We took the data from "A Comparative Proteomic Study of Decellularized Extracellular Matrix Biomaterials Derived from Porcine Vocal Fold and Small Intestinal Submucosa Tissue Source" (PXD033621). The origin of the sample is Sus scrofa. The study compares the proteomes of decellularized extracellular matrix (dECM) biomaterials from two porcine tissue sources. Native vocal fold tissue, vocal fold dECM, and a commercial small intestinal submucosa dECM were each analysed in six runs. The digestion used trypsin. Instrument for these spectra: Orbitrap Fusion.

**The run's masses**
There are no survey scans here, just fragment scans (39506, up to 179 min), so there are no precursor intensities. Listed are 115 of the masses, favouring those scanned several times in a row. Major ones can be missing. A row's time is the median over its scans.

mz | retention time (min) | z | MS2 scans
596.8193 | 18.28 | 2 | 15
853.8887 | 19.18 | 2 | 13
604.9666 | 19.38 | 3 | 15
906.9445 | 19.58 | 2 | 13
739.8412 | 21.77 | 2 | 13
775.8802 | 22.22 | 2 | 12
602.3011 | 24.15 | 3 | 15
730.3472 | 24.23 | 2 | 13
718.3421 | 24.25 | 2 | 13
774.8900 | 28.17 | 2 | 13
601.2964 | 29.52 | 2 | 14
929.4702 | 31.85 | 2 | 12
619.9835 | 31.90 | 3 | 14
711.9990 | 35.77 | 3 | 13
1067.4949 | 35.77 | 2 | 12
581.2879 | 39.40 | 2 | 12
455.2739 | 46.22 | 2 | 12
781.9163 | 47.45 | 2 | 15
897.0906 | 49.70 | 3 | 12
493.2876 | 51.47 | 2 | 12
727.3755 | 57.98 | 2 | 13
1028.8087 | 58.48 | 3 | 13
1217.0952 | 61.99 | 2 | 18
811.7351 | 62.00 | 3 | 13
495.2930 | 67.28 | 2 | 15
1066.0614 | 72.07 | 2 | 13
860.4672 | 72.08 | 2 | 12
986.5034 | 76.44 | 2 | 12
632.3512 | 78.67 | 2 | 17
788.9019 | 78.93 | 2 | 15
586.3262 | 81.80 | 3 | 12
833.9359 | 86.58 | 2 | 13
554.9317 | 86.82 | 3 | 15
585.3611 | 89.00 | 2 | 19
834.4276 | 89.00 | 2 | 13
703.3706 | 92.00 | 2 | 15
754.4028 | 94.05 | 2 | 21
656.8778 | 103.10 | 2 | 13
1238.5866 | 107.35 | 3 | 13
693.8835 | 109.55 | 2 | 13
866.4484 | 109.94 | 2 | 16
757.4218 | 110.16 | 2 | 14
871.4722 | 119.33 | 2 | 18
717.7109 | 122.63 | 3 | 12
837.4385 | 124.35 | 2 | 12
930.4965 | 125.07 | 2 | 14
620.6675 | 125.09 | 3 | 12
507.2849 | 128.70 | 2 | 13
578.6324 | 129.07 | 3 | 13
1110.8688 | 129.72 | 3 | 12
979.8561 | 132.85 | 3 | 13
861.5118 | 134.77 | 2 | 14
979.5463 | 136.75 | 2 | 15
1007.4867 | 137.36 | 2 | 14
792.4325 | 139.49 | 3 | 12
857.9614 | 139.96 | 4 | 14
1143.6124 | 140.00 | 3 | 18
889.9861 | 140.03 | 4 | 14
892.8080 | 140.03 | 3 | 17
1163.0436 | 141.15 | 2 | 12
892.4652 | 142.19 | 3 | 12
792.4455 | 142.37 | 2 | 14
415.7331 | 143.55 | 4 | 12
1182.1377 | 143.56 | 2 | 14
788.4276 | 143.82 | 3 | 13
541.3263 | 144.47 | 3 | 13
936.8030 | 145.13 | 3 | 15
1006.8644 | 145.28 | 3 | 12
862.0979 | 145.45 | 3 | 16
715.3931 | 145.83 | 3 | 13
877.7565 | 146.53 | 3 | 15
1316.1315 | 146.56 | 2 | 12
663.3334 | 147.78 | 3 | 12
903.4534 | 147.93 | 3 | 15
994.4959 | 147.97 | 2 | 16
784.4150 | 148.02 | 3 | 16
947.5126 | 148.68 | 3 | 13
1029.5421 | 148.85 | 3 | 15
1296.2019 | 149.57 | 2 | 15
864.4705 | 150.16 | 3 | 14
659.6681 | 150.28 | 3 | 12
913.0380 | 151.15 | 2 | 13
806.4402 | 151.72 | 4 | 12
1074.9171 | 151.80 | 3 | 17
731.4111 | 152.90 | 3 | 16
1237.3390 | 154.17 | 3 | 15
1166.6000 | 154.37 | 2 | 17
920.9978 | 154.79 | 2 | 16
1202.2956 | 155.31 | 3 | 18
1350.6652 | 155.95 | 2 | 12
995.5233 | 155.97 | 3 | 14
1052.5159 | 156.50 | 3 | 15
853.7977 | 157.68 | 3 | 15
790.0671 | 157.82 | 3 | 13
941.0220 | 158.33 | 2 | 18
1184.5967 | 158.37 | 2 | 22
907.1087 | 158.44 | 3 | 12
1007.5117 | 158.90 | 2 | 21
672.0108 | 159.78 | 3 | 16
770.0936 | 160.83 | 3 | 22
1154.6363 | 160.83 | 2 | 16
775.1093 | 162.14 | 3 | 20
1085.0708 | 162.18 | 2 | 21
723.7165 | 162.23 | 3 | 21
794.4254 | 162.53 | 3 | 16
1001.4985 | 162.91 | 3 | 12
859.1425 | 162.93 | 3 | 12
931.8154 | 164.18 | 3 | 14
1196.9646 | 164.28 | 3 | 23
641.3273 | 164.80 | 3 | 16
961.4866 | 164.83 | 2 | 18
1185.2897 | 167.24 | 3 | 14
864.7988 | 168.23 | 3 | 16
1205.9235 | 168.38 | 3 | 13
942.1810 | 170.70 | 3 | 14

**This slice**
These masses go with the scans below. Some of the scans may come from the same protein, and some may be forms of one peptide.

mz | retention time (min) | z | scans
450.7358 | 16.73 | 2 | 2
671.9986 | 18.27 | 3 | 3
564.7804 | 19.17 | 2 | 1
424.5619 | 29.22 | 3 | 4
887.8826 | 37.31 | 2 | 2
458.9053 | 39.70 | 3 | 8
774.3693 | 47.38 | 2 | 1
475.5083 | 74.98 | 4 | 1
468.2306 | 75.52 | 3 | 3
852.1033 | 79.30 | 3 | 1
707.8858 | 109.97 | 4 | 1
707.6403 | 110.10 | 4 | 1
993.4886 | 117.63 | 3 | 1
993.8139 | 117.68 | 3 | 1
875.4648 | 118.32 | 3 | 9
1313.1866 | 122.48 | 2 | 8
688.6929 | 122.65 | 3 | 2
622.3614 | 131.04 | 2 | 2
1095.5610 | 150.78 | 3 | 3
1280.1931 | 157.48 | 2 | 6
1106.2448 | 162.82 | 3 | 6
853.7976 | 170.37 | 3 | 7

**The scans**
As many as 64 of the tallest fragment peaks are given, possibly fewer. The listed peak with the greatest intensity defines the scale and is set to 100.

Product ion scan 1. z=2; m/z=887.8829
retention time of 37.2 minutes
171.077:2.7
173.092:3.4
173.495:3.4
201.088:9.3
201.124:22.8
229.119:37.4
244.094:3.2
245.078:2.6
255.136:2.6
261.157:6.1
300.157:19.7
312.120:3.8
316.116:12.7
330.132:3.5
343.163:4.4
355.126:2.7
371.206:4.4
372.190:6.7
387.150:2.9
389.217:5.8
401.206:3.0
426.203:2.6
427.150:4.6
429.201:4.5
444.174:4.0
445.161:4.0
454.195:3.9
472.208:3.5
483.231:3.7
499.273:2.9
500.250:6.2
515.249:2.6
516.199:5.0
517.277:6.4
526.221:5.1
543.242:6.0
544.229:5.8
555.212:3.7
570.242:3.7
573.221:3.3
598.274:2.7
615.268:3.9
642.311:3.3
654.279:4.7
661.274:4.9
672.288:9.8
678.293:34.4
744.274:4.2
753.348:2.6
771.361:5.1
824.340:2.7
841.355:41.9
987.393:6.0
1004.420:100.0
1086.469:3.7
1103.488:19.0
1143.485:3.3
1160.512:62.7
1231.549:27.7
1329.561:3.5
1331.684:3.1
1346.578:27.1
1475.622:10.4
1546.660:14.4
Matched peaks: y2 +NK (261.157), y3 +Q (389.217), y4 +Q (517.277), y5 +C(+58.01) (678.293), y6 +Y (841.355), y7 +Y (1004.420), y8 +V (1103.488), y9 +G (1160.512), y10 +A (1231.549), y11 +D (1346.578), y12 +E (1475.622), y13 +A (1546.660), b2 +VE (229.119), b3 +A (300.157), b4 +E (429.201), b5 +D (544.229), b6 +A (615.268), b7 +G (672.288), b8 +V (771.361), y3-H2O (371.206), y3-NH3 (372.190), y4-NH3 (500.250), y7-NH3 (987.393), y8-NH3 (1086.469), y9-NH3 (1143.485), y11-NH3 (1329.561), b5-H2O (526.221), b7-H2O (654.279), b8-H2O (753.348), a2 (201.124), a4 (401.206), int EA-CO (173.092), int EA (201.088), int DAG (244.094), int ED (245.078), int EAE-H2O (312.120), int AED (316.116), int EAE (330.132), int DAGV (343.163), int VYY (426.203), int EAED (445.161), int GVYY (483.231)
Sequence: VEAEDAGVYYC(+58.01)QQNK
ID confidence: 0.99
Protein: Ig-like domain-containing protein (A0A4X1W4H6)

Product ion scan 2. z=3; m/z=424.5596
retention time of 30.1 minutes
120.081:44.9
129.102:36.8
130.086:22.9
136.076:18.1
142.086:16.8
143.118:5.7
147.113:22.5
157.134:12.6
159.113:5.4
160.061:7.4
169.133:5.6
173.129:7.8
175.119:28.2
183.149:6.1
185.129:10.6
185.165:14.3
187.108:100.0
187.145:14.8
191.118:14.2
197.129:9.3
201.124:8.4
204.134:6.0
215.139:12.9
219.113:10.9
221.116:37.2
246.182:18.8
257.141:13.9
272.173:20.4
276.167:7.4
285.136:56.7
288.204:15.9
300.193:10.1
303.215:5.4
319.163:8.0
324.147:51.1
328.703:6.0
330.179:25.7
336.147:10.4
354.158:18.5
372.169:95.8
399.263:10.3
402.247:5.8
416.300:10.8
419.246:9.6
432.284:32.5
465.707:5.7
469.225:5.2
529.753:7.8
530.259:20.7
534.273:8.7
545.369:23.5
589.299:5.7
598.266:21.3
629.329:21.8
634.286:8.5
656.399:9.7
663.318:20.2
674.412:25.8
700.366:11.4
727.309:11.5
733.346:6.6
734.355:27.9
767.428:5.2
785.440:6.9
Matched peaks: y1 +K (147.113), y2 +V (246.182), y3 +K(+58.01) (432.284), y4 +L (545.369), y5 +E (674.412), b2 +HF (285.136), b3 +S (372.169), b4 +P (469.225), b5 +E (598.266), b6 +E (727.309), y1-H2O (129.102), y1-NH3 (130.086), y5-H2O (656.399), y5-H2O++ (328.703), y6-H2O (785.440), b3-H2O (354.158), a2 (257.141), int LK(+58.01)V (399.263), immonium F (120.081)
Sequence: HFSPEELK(+58.01)VK
ID confidence: 0.75
Protein: Alpha-crystallin B chain (CRYAB, Q7M2W6), if the peptide is right

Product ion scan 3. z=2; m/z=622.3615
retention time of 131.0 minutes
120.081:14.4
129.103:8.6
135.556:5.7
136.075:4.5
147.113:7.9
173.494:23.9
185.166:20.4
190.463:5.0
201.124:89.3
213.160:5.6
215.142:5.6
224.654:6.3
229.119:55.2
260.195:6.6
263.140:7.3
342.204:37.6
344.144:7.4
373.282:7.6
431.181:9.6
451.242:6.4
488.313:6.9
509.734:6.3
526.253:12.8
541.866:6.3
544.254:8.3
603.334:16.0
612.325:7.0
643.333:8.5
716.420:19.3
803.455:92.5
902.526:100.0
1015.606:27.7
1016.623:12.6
Matched peaks: y1 +K (147.113), y2 +L (260.195), y3 +L (373.282), y4 +D (488.313), y5 +D (603.334), y6 +L (716.420), y7 +S (803.455), y8 +V (902.526), y9 +I (1015.606), b2 +DL (229.119), b3 +I (342.204), y1-H2O (129.103), a2 (201.124), int IV-CO (185.166), int IV (213.160), int LDD (344.144), int SLDD (431.181)
Sequence: DLIVSLDDLLK
ID confidence: 0.99
Protein: Adhesion G protein-coupled receptor E5 (ADGRE5, A0A8D0S5B8)

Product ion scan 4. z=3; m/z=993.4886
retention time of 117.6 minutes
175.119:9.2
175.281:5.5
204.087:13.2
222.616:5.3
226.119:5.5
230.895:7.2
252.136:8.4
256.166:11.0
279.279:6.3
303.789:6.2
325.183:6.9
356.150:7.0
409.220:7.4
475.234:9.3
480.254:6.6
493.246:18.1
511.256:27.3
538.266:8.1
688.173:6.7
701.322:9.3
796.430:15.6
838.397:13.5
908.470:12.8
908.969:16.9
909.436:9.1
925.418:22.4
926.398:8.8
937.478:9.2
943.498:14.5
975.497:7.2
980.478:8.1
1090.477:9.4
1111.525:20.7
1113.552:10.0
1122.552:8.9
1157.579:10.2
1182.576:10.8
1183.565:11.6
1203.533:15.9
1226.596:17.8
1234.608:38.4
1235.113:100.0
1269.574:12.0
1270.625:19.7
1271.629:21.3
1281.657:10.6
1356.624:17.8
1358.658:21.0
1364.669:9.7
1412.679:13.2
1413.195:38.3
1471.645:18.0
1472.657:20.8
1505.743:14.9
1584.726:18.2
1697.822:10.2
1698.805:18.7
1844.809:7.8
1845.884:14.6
Matched peaks: y1 +R (175.119), y3 +FS (409.220), y4 +E (538.266), y5 +Y (701.322), y6 +H (838.397), y7 +S (925.418), y9 +SV (1111.525), y10 +A (1182.576), y11 +S (1269.574), y12 +S (1356.624), y13 +D (1471.645), y14 +L (1584.726), y15 +L (1697.822), y22++ (1234.608), y26++ (1412.679), b3 +GPP (252.136), b6 +TSA (511.256), b13 (1281.657), y20-NH3++ (1113.552), b6-H2O (493.246), y22++ isotope (1235.113), y13 isotope (1472.657)
Sequence: GPPTSAPQGDLLFLLDSSASVSHYEFSR
ID confidence: 0.99
Protein: von Willebrand factor A domain-containing protein 1 (A0A8D1SI14)

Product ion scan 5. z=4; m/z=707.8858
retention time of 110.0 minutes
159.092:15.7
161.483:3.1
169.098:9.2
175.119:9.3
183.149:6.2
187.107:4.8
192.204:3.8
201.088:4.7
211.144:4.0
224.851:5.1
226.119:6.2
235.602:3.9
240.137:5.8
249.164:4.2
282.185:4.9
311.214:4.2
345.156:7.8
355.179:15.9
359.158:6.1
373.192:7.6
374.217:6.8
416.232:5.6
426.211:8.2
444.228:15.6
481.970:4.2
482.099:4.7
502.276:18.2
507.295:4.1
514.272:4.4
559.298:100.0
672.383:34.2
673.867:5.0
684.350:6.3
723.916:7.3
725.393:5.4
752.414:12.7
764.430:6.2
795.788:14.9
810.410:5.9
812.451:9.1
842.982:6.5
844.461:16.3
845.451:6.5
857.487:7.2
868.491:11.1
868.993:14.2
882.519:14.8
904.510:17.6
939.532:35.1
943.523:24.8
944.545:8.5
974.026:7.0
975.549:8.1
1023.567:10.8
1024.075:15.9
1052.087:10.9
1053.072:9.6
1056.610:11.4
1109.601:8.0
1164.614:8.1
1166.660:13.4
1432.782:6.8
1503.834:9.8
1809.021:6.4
Matched peaks: y1 +R (175.119), y3 +AQ (374.217), y5 +GA (502.276), y6 +G (559.298), y7 +L (672.383), y9 +PL (882.519), y10 +G (939.532), y16++ (812.451), y17++ +L (868.993), y18++ +A (904.510), y20++ +AA (975.549), y21++ +P (1024.075), y25+++ (795.788), b2 +VS (187.107), b3 +W (373.192), b4 +A (444.228), b7 +PAL (725.393), b20++ (974.026), b2-H2O (169.098), b3-H2O (355.179), b4-H2O (426.211), a4 (416.232), p+++ (943.523), int PL-CO (183.149), int PL (211.144), int GPA (226.119), int APA (240.137), int PAL (282.185), int SWA (345.156), int PALGPA (507.295), immonium W (159.092)
Sequence: VSWAPALGPAAALGYHVQ(+0.98)VGPLLGGAAQR
ID confidence: 0.40
Not ruled out: VSWAPALGPAAALGYHVQVGPLLGGAAQR selected as M+1 (0.25)
The 1 Da shift has two readings: isotope or deamidation.
Protein: von Willebrand factor A domain-containing protein 1 (A0A8D1SI14), if the peptide is right

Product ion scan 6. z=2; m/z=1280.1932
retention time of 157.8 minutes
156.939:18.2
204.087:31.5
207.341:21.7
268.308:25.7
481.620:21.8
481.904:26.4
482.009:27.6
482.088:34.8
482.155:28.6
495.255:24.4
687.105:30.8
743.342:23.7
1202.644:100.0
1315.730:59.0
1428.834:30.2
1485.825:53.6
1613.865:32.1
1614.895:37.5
Matched peaks: y11 (1202.644), y12 +I (1315.730), y13 +L (1428.834), y14 +G (1485.825), y15 +Q (1613.865)
Sequence: YATQLQQIQGLIGGLETQLSELR
ID confidence: 0.30
Not ruled out: YATQLQQIQGLIGSIEAQLSELR (0.30)
Different peptides fit this precursor.
Protein: a variant or close relative of Keratin, type I cytoskeletal 19 (KRT15, A0A8D1UZC1), if the peptide is right

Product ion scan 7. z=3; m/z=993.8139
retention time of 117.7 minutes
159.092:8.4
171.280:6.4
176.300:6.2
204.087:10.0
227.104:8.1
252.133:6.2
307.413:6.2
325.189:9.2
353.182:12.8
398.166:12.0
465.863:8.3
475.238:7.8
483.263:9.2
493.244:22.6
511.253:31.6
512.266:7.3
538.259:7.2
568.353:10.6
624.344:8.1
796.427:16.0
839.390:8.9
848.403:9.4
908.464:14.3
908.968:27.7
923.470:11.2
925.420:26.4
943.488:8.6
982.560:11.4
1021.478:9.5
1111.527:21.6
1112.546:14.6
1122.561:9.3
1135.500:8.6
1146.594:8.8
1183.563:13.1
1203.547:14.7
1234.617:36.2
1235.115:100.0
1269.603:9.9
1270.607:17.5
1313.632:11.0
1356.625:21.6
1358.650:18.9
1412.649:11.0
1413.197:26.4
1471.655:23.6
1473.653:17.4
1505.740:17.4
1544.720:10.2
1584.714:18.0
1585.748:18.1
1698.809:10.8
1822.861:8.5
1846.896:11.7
Matched peaks: y4 (538.259), y7 +SHY (925.420), y9 +SV (1111.527), y11 +SA (1269.603), y12 +S (1356.625), y13 +D (1471.655), y14 +L (1584.714), y22++ (1235.115), y23++ +A (1270.607), y26++ +PTS (1413.197), b3 +GPP (252.133), b4 +T (353.182), b6 +SA (511.253), b6-H2O (493.244), a4 (325.189), int PQ(+0.98) (227.104)
Sequence: GPPTSAPQ(+0.98)GDLLFLLDSSASVSHYEFSR
ID confidence: 0.30
Not ruled out: GPPTSAPQGDLLFLLDSSASVSHYEFSR selected as M+1 (0.10)
The 1 Da shift has two readings: isotope or deamidation.
Protein: von Willebrand factor A domain-containing protein 1 (A0A8D1SI14), if the peptide is right

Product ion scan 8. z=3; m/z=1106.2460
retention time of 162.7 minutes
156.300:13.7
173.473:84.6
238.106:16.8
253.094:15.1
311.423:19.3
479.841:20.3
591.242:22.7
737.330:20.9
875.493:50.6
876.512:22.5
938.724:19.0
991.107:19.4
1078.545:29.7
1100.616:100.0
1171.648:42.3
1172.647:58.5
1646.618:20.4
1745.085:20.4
Matched peaks: y9 (875.493), y11 +PQ (1100.616), y12 +A (1171.648), b5 (591.242), y12 isotope (1172.647)
Sequence: DAFQEVFGLAVVIGEAGQSNIAPQPVGYAAGLK
ID confidence: 0.60
Protein: Protein PRRC1 (A0A8D1D011), if the peptide is right

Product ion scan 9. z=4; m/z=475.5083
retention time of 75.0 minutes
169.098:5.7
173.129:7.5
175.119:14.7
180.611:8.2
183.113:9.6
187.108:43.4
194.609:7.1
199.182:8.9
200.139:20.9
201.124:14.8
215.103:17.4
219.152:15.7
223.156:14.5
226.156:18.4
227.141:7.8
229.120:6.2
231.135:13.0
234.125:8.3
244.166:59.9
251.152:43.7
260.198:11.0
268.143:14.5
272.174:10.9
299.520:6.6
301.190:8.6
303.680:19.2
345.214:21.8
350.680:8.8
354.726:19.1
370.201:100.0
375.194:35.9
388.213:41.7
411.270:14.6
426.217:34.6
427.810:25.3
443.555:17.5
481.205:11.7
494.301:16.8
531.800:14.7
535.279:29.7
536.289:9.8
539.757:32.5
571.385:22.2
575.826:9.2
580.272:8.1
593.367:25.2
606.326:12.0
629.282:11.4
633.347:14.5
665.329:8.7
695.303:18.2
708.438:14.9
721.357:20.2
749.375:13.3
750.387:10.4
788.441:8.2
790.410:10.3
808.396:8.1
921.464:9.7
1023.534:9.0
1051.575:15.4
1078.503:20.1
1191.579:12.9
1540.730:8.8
Matched peaks: y2 +PK (244.166), y3 +T (345.214), y5 +II (571.385), y6 +H (708.438), y6++ (354.726), y7++ +L (411.270), y9 +DD (1051.575), y10++ +V (575.826), y11++ +D (633.347), b2 +HL (251.152), b3 +H (388.213), b3++ (194.609), b4 +F (535.279), b4++ (268.143), b6 +VD (749.375), b6++ (375.194), b9 +VDD (1078.503), b9++ (539.757), b10 +L (1191.579), b11+++ +H (443.555), b12++ +I (721.357), y2-H2O (226.156), y2-NH3 (227.141), b3-H2O (370.201), a2 (223.156), int VD-CO (187.108), int DL-CO (201.124), int VD (215.103), int DL (229.120), int DDLH (481.205)
Sequence: HLHFVDVDDLHIITPK
ID confidence: 0.99
Protein: von Willebrand factor A domain-containing protein 1 (A0A8D1SI14)

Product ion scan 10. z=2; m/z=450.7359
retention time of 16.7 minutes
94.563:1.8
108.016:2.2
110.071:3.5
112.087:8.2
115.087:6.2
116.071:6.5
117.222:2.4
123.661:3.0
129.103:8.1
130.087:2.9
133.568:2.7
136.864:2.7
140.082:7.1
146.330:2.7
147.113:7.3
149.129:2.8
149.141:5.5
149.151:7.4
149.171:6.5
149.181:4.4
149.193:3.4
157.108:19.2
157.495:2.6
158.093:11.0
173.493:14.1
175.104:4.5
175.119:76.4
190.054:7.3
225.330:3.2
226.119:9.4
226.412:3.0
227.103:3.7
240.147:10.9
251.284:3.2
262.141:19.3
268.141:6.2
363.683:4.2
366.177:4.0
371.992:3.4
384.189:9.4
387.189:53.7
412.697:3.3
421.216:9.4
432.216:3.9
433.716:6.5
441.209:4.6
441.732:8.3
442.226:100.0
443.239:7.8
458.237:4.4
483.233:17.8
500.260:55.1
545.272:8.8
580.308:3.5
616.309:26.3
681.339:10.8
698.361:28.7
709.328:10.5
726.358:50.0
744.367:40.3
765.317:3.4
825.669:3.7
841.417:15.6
Matched peaks: y1 +R (175.119), y4 +GPE (458.237), y5 +S (545.272), y6 +A (616.309), y7 +Q (744.367), b4 (443.239), b5 +G (500.260), b7 +PE (726.358), b7++ (363.683), y1-H2O (157.108), y1-NH3 (158.093), y3-NH3 (384.189), y4-NH3 (441.209), b2-NH3 (268.141), b5-NH3 (483.233), b7-NH3 (709.328), a7 (698.361), p-H2O++ (441.732), p-NH3++ (442.226), int PE (227.103), immonium R-NH3 (112.087)
Sequence: RQASGPER
ID confidence: 0.99
Protein: Alpha-crystallin B chain (CRYAB, Q7M2W6)

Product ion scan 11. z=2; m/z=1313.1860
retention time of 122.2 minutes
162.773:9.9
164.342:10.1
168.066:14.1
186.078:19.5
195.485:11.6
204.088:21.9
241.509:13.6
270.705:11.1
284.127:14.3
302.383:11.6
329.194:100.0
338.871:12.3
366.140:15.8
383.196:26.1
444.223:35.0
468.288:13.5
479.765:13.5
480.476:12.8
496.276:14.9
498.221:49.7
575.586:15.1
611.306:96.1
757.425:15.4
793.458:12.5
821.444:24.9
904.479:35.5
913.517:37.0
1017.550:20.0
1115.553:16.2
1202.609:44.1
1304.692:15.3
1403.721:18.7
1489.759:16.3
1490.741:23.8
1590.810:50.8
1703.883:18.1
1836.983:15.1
Matched peaks: y3 +GPR (329.194), y4 +N(+0.98) (444.223), y7 +LTV (757.425), y9 +GV (913.517), y12 +SSD (1202.609), y15 +SSL (1489.759), y16 +T (1590.810), y17 +I (1703.883), b5 (496.276), b6 +D (611.306), b8 +PL (821.444), b9-H2O (904.479), p-NH3++ (1304.692), int PAD (284.127), int PADV (383.196), int PADVD (498.221)
Sequence: IPADVDPLTITSSLSSDGVLTVN(+0.98)GPR
ID confidence: 0.90
Protein: Alpha-crystallin B chain (CRYAB, Q7M2W6)

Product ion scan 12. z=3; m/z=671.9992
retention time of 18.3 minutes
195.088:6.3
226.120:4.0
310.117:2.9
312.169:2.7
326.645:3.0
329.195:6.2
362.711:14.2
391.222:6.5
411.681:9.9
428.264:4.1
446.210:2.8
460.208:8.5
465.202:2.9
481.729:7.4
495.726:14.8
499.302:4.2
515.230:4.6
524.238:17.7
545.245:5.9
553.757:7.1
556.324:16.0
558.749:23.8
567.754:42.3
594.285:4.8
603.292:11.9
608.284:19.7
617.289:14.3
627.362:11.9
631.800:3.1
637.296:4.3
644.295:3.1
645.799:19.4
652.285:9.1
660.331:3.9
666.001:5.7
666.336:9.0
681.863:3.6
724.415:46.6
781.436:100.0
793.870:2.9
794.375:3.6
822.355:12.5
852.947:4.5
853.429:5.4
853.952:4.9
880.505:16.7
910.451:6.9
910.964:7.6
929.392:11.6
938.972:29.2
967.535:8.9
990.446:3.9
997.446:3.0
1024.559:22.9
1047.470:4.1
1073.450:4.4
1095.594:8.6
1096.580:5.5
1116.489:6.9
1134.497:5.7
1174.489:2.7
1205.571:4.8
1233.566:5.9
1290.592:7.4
Matched peaks: y4 (556.324), y5 +A (627.362), y6 +P (724.415), y6++ (362.711), y7 +G (781.436), y7++ (391.222), y9 +KD (1024.559), b10 (990.446), b10++ (495.726), b12 +KD (1233.566), b12++ (617.289), b13 +G (1290.592), b13++ (645.799), b5-H2O (545.245), b12-H2O++ (608.284), p-H2O+++ (666.001), p-NH3+++ (666.336), int PQ (226.120)
Sequence: GYRADGGNAQKDGPARPQR
ID confidence: 0.85
Protein: RRM domain-containing protein (A0A8D1KCJ5)

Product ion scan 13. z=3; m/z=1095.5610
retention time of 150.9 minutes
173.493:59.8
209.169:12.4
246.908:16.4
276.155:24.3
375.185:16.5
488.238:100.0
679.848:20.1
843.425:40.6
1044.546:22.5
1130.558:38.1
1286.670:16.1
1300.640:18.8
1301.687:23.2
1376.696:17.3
Matched peaks: y2 +EK (276.155), y4 +PD (488.238), y8 (843.425), y11 +SSL (1130.558)
Sequence: ASLDRPFTSLESAFYSIVGLSSLGAQVPDEK
ID confidence: 0.60
Protein: Dolichyl-diphosphooligosaccharide--protein glycosyltransferase subunit 2 (RPN2, Q9GL01), if the peptide is right

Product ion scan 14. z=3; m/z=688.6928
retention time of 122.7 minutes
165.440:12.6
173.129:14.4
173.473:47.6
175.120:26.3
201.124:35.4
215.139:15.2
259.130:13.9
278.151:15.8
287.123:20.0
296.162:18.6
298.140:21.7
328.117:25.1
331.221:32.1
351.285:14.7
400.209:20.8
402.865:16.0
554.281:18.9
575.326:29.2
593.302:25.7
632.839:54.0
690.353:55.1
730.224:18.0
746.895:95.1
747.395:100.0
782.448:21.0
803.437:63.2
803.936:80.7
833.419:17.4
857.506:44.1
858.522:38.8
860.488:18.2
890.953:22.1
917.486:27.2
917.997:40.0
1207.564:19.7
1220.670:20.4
Matched peaks: y1 +R (175.120), y2 +R (331.221), y10++ (575.326), y11++ +D (632.839), y12++ +D (690.353), y13++ +L (746.895), y14++ +L (803.437), y16++ +DL (917.486), b3-H2O (328.117), b5-H2O (554.281), y13++ isotope (747.395), y14++ isotope (803.936)
Sequence: ETDLLLDDSLVSLFGN(+0.98)RR
ID confidence: 0.90
Protein: Peroxiredoxin-5 (PRDX5, A0A8D0VPF4)

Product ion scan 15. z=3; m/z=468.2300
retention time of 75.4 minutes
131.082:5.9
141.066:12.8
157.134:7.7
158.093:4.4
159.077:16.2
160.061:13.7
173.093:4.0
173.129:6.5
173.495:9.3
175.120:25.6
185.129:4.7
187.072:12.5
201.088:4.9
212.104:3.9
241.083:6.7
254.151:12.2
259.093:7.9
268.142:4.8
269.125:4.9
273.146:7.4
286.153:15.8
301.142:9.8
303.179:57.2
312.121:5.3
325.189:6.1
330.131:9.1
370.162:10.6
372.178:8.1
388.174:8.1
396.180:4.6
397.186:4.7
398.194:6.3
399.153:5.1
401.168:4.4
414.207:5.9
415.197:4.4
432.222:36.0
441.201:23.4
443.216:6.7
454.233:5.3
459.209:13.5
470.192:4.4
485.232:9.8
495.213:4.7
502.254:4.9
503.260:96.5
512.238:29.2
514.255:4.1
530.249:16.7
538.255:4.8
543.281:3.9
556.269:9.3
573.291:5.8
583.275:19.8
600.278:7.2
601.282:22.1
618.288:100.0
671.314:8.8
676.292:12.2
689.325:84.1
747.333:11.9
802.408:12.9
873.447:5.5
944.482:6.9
Matched peaks: y1 +R (175.120), y2 +Q (303.179), y3 +E (432.222), y4 +A (503.260), y5 +D (618.288), y6 +A (689.325), y7 +I (802.408), y8 +A (873.447), b2 +AS (159.077), b5 +LET(+27.99) (530.249), b6 +A (601.282), y1-NH3 (158.093), y2-NH3 (286.153), y3-H2O (414.207), y3-NH3 (415.197), y5-H2O (600.278), y6-H2O (671.314), b2-H2O (141.066), b3-H2O (254.151), b5-H2O (512.238), b6-H2O (583.275), a2 (131.082), a5 (502.254), a6 (573.291), int AI-CO (157.134), int T(+27.99)A-CO (173.093), int AI (185.129), int AD (187.072), int T(+27.99)A (201.088), int ET(+27.99)-H2O (241.083), int ET(+27.99) (259.093), int ET(+27.99)A-H2O (312.121), int ET(+27.99)A (330.131), int LET(+27.99) (372.178), int LET(+27.99)A (443.216), int SLET(+27.99) (459.209)
Sequence: ASLET(+27.99)AIADAEQR
ID confidence: 0.60
Not ruled out: (+27.99)-ASLETAIADAEQR (0.15)
The fragments leave the site open.

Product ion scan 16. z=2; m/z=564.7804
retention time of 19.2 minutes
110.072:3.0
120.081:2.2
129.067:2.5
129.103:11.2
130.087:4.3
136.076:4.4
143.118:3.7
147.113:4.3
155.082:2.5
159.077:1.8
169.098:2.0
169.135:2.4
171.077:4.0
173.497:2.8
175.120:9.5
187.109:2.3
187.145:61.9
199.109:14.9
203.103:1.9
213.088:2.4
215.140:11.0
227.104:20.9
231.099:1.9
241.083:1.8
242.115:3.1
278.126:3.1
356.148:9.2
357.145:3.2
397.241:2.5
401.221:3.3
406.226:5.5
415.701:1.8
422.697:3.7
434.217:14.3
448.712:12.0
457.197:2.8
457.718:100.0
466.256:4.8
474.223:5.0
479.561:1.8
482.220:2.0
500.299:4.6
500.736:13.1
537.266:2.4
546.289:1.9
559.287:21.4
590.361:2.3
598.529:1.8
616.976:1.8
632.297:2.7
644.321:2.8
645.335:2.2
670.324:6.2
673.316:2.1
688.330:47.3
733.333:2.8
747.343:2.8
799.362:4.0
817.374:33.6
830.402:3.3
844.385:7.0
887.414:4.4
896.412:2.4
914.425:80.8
Matched peaks: y1 +R (175.120), y3 +PE (401.221), y5 +TG (559.287), y6 +E (688.330), y7 +E (817.374), y8 +P (914.425), y8++ (457.718), b2 +TL (215.140), y6-H2O (670.324), y7-H2O (799.362), y8-H2O (896.412), y8-H2O++ (448.712), a2 (187.145), int GP (155.082), int TG (159.077), int PE-CO (199.109), int ET-CO (203.103), int ET-H2O (213.088), int PE (227.104), int ET (231.099), int PEE (356.148), int PEET (457.197)
Sequence: TLPEETGPER
ID confidence: 0.99
Protein: von Willebrand factor A domain-containing protein 1 (A0A8D1SI14)

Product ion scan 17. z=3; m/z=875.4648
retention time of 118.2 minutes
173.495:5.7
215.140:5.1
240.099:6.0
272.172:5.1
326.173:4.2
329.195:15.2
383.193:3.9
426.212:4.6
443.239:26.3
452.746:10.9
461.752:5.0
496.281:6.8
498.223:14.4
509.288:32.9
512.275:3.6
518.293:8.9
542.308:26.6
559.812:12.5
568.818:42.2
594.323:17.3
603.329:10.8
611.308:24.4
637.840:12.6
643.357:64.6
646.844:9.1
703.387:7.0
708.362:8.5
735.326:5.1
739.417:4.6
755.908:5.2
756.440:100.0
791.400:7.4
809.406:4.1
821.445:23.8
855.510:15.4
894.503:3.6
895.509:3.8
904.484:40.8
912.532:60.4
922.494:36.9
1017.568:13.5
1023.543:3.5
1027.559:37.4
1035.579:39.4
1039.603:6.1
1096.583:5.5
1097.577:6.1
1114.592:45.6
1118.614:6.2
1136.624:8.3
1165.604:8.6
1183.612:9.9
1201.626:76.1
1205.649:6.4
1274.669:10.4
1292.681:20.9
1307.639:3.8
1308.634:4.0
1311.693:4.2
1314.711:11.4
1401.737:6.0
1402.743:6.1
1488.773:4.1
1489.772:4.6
Against scan 11, this peptide measures about 0.98 Da lighter. Recurring here: scan 11's b5, b6, b8 and y3. Moved by the same mass: that scan's y4 to 443.239, y7 to 756.440, y9 to 912.532, y12 to 1201.626, y15 to 1488.773.
Matched peaks: y2 +PR (272.172), y3 +G (329.195), y4 +N (443.239), y5 +V (542.308), y6 +T (643.357), y7 +L (756.440), y8 +V (855.510), y9 +G (912.532), y10 +D (1027.559), y11 +S (1114.592), y12 +S (1201.626), y13 +L (1314.711), y14 +S (1401.737), y15 +S (1488.773), b5 (496.281), b6 +D (611.308), b7 +P (708.362), b8 +L (821.445), b9 +T (922.494), b10 +I (1035.579), b11 +T (1136.624), y4-NH3 (426.212), y7-NH3 (739.417), y9-NH3 (895.509), y11-H2O (1096.583), y12-H2O (1183.612), b9-H2O (904.484), b10-H2O (1017.568), b11-H2O (1118.614), b12-H2O (1205.649), b13-H2O (1292.681), a9 (894.503), int LT (215.140), int DPL (326.173), int PADV (383.193), int PADVD (498.223), y11-H2O isotope (1097.577), y14 isotope (1402.743), y15 isotope (1489.772)
Sequence: IPADVDPLTITSSLSSDGVLTVNGPR
ID confidence: 0.95
Protein: Alpha-crystallin B chain (CRYAB, Q7M2W6)

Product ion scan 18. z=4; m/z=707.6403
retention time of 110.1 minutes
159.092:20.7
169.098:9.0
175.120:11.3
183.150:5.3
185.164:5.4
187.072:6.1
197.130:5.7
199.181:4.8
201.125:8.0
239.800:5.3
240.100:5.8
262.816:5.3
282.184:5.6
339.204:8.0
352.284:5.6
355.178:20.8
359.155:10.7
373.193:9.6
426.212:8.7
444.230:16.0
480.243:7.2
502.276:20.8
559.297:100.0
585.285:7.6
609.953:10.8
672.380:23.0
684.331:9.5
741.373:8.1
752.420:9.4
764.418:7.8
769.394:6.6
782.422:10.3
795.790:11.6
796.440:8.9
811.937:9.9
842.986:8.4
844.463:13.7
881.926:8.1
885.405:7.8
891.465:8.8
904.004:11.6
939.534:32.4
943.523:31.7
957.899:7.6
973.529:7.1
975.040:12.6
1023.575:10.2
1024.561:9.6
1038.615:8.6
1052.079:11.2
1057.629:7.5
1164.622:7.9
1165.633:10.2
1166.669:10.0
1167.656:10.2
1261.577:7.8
Matched peaks: y1 +R (175.120), y5 (502.276), y6 +G (559.297), y7 +L (672.380), y10 +GPL (939.534), y11 +V (1038.615), y12 +Q (1166.669), y16++ (811.937), y18++ +AL (904.004), y20++ +AA (975.040), y21++ +P (1023.575), y22++ +G (1052.079), b3 +VSW (373.193), b4 +A (444.230), b8 (782.422), b20++ (973.529), b2-H2O (169.098), b3-H2O (355.178), b4-H2O (426.212), b8-H2O (764.418), int PAL (282.184), int PALG (339.204), immonium W (159.092)
Sequence: VSWAPALGPAAALGYHVQVGPLLGGAAQR
ID confidence: 0.99
Protein: von Willebrand factor A domain-containing protein 1 (A0A8D1SI14)

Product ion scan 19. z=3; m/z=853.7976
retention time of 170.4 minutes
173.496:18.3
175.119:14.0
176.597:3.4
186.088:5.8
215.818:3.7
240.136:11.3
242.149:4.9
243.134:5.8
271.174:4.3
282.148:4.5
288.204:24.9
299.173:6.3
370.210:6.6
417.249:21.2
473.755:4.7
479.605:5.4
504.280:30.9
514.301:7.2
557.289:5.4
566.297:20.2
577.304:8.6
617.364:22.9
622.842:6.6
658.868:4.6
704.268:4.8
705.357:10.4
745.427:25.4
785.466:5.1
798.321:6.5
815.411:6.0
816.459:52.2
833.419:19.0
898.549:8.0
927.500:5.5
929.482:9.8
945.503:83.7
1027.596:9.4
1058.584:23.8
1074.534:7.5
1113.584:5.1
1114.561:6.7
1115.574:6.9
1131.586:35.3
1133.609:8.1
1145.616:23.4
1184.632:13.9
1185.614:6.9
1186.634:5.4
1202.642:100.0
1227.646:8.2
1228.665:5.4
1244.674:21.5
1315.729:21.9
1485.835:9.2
Matched peaks: y1 +R (175.119), y2 +L (288.204), y3 +E (417.249), y4 +S (504.280), y5 +L (617.364), y6 +Q (745.427), y7 +A (816.459), y8 +E (945.503), y9 +I (1058.584), y10 +S (1145.616), y11 +G (1202.642), y12 +I (1315.729), y14 +GL (1485.835), b5 (577.304), b6 +Q (705.357), b7 +Q (833.419), b10 +IQG (1131.586), b11 +L (1244.674), y2-NH3 (271.174), y8-H2O (927.500), y11-H2O (1184.632), y11-NH3 (1185.614), b7-H2O (815.411), b8-NH3 (929.482), b10-H2O (1113.584), b10-NH3 (1114.561), b11-NH3 (1227.646), int QG (186.088), int QL (242.149), int IE (243.134), int IQG (299.173), int QLQ (370.210)
Sequence: YATQLQQIQGLIGSIEAQLSELR
ID confidence: 0.99
Protein: Keratin, type I cytoskeletal 14 (LOC100737113, A0A4X1UA21) (or a close relative)

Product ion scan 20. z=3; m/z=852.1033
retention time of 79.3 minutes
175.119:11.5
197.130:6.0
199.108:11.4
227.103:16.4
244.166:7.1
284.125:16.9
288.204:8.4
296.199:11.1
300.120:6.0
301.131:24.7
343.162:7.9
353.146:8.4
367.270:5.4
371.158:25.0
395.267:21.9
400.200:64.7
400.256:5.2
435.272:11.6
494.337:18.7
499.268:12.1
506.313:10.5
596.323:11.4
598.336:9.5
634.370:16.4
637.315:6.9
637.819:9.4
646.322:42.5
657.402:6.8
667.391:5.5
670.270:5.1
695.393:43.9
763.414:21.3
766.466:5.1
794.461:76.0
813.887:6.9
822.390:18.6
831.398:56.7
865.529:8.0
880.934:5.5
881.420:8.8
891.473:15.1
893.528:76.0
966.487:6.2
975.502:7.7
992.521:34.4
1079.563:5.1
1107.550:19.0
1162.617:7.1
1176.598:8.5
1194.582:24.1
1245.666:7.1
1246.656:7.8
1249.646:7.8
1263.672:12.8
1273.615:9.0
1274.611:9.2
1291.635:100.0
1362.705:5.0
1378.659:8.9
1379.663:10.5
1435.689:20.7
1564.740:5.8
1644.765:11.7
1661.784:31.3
Matched peaks: y1 +R (175.119), y2 +L (288.204), y3 +F (435.272), y4 +A (506.313), y5 +Q (634.370), y6 +E (763.414), y7 +Q (891.473), y8 +T (992.521), y9 +D (1107.550), y10 +S (1194.582), y11 +P (1291.635), y11++ (646.322), y12 +S (1378.659), y13 +G (1435.689), y14 +E (1564.740), y15 +P (1661.784), y15++ (831.398), y16++ +V (880.934), b2 +YH (301.131), b3 +V (400.200), b5 +PV (596.323), b6 +V (695.393), b7 +V (794.461), b8 +V (893.528), b12 (1263.672), y8-NH3 (975.502), y11-H2O (1273.615), y11-NH3 (1274.611), y11-H2O++ (637.315), y15-NH3 (1644.765), y15-H2O++ (822.390), b12-H2O (1245.666), a7 (766.466), a8 (865.529), int VP (197.130), int PE-CO (199.108), int PE (227.103), int PEG (284.125), int VPV (296.199), int PSD (300.120), int PEGS (371.158), int VPVV (395.267), int PVVVV (494.337), y11-H2O++ isotope (637.819), y12 isotope (1379.663)
Sequence: YHVPVVVVPEGSPSDTQEQAFLR
ID confidence: 0.99
Protein: Dolichyl-diphosphooligosaccharide--protein glycosyltransferase subunit 2 (RPN2, Q9GL01)

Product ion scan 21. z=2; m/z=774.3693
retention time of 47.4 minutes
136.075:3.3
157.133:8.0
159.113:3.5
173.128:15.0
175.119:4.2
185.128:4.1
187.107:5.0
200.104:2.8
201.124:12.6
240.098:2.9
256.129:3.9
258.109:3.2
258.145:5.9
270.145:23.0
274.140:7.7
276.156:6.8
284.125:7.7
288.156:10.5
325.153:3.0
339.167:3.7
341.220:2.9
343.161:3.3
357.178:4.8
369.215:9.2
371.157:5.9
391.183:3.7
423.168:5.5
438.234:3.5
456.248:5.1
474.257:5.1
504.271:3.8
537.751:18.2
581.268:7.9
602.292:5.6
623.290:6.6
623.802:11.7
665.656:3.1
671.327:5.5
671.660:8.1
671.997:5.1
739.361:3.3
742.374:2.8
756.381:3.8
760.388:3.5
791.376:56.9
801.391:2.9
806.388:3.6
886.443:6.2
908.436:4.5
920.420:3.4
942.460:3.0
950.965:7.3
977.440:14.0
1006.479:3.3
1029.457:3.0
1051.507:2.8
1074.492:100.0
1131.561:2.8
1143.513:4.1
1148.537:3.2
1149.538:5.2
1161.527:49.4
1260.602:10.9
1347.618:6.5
Matched peaks: y1 +R (175.119), y3 +SC(+58.01) (423.168), y5 +SI (623.290), y7 +PA (791.376), y8 +E (920.420), y9 +G (977.440), y10 +P (1074.492), y10++ (537.751), y11 +S (1161.527), y11++ (581.268), y12 +V (1260.602), y13 +S (1347.618), b2 +SL (201.124), b3 +S (288.156), b5 +VS (474.257), y11-H2O (1143.513), b3-H2O (270.145), b4-H2O (369.215), b5-H2O (456.248), b8-H2O (739.361), a2 (173.128), int SV-CO (159.113), int SV (187.107), int PAS (256.129), int SVS (274.140), int PGE (284.125), int SPGE (371.157)
Sequence: SLSVSPGEPASISC(+58.01)R
ID confidence: 0.99
Protein: Ig-like domain-containing protein (A0A4X1W4H6)

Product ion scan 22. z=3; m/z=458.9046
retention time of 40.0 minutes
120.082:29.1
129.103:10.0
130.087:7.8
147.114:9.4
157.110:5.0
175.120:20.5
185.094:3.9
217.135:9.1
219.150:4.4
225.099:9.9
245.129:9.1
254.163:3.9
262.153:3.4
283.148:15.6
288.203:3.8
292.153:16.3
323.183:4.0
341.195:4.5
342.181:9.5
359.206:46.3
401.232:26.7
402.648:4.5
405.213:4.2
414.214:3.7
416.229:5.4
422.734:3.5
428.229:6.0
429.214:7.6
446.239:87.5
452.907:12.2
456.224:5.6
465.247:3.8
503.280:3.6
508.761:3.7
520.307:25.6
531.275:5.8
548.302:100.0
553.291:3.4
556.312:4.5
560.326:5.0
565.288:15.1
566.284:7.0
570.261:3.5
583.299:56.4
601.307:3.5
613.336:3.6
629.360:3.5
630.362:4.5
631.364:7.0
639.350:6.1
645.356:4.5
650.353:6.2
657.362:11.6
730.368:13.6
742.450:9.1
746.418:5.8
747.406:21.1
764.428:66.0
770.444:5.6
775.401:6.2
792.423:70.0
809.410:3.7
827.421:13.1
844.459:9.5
Matched peaks: y1 +R (175.120), y2 +S (262.153), y3 +P (359.206), y4 +S (446.239), y5 +H (583.299), y5++ (292.153), y6 +F (730.368), y7 +P (827.421), y7++ (414.214), b2 +RP (254.163), b3 +F (401.232), b4 +F (548.302), b5 +P (645.356), b5++ (323.183), b6 +F (792.423), b7++ +H (465.247), b8++ +S (508.761), y1-H2O (157.110), y2-NH3 (245.129), y3-H2O (341.195), y3-NH3 (342.181), y4-H2O (428.229), y4-NH3 (429.214), y5-H2O (565.288), y5-H2O++ (283.148), y7-H2O (809.410), y7-H2O++ (405.213), b4-NH3 (531.275), b6-NH3 (775.401), a4 (520.307), a6 (764.428), p-H2O+++ (452.907), int SP (185.094), int HS (225.099), immonium F (120.082)
Sequence: RPFFPFHSPSR
ID confidence: 0.90
Protein: Alpha-crystallin B chain (CRYAB, Q7M2W6)

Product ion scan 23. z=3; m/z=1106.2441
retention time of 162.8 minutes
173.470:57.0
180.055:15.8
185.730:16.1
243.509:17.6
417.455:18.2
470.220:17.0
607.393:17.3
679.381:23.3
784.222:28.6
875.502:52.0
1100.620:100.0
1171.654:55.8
Matched peaks: y7 (679.381), y9 +PV (875.502), y11 +PQ (1100.620), y12 +A (1171.654)
Sequence: DAFQEVFGLAVVIGEAGQSNIAPQPVGYAAGLK
ID confidence: 0.60
Protein: Protein PRRC1 (A0A8D1D011), if the peptide is right

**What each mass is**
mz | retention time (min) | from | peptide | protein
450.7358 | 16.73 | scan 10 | RQASGPER | CRYAB
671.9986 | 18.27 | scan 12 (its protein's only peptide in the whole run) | GYRADGGNAQKDGPARPQR | RRM domain-containing protein (A0A8D1KCJ5) (rests on one peptide)
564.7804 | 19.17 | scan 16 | TLPEETGPER | von Willebrand factor A domain-containing protein 1 (A0A8D1SI14)
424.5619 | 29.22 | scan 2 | HFSPEELK(+58.01)VK (uncertain) | CRYAB, if the peptide is right
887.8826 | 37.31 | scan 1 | VEAEDAGVYYC(+58.01)QQNK | Ig-like domain-containing protein (A0A4X1W4H6)
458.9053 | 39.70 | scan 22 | RPFFPFHSPSR | CRYAB
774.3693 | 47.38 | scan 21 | SLSVSPGEPASISC(+58.01)R | Ig-like domain-containing protein (A0A4X1W4H6)
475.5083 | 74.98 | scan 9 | HLHFVDVDDLHIITPK | von Willebrand factor A domain-containing protein 1 (A0A8D1SI14)
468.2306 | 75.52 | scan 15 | ASLET(+27.99)AIADAEQR (uncertain) | -
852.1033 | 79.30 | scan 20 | YHVPVVVVPEGSPSDTQEQAFLR | RPN2
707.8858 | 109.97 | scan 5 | VSWAPALGPAAALGYHVQ(+0.98)VGPLLGGAAQR (only a guess) | von Willebrand factor A domain-containing protein 1 (A0A8D1SI14), if the peptide is right
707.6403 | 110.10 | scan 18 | VSWAPALGPAAALGYHVQVGPLLGGAAQR | von Willebrand factor A domain-containing protein 1 (A0A8D1SI14)
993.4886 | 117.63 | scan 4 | GPPTSAPQGDLLFLLDSSASVSHYEFSR | von Willebrand factor A domain-containing protein 1 (A0A8D1SI14)
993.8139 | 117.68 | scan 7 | GPPTSAPQ(+0.98)GDLLFLLDSSASVSHYEFSR (only a guess) | von Willebrand factor A domain-containing protein 1 (A0A8D1SI14), if the peptide is right
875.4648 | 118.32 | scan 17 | IPADVDPLTITSSLSSDGVLTVNGPR | CRYAB
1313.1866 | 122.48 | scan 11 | IPADVDPLTITSSLSSDGVLTVN(+0.98)GPR | CRYAB
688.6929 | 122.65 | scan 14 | ETDLLLDDSLVSLFGN(+0.98)RR | PRDX5
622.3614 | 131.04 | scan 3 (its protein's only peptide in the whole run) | DLIVSLDDLLK | ADGRE5 (rests on one peptide)
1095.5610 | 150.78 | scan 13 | ASLDRPFTSLESAFYSIVGLSSLGAQVPDEK (uncertain) | RPN2, if the peptide is right
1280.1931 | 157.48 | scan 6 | YATQLQQIQGLIGGLETQLSELR (only a guess) | a variant or close relative of KRT15, if the peptide is right
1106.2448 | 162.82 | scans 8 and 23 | DAFQEVFGLAVVIGEAGQSNIAPQPVGYAAGLK (uncertain) | Protein PRRC1 (A0A8D1D011), if the peptide is right
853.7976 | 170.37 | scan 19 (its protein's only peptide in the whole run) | YATQLQQIQGLIGSIEAQLSELR | Keratin, type I cytoskeletal 14 (A0A4X1UA21) (or a close relative) (rests on one peptide)

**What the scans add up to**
- Scans 1 and 21: 2 peptides of Ig-like domain-containing protein (A0A4X1W4H6). These scans cover residues 30-44 and 102-116 of its 239 residues.
- Scans 4, 9, 16 and 18: 4 peptides of von Willebrand factor A domain-containing protein 1 (A0A8D1SI14). These scans cover residues 62-89, 226-241, 338-347 and 360-388 of its 452 residues. Scans 5 and 7 may belong here too.
- Scans 10, 11, 17 and 22: 3 peptides of Alpha-crystallin B chain (CRYAB, Q7M2W6). These scans cover residues 12-22 and 124-157 of its 175 residues. Scan 2 may belong here too.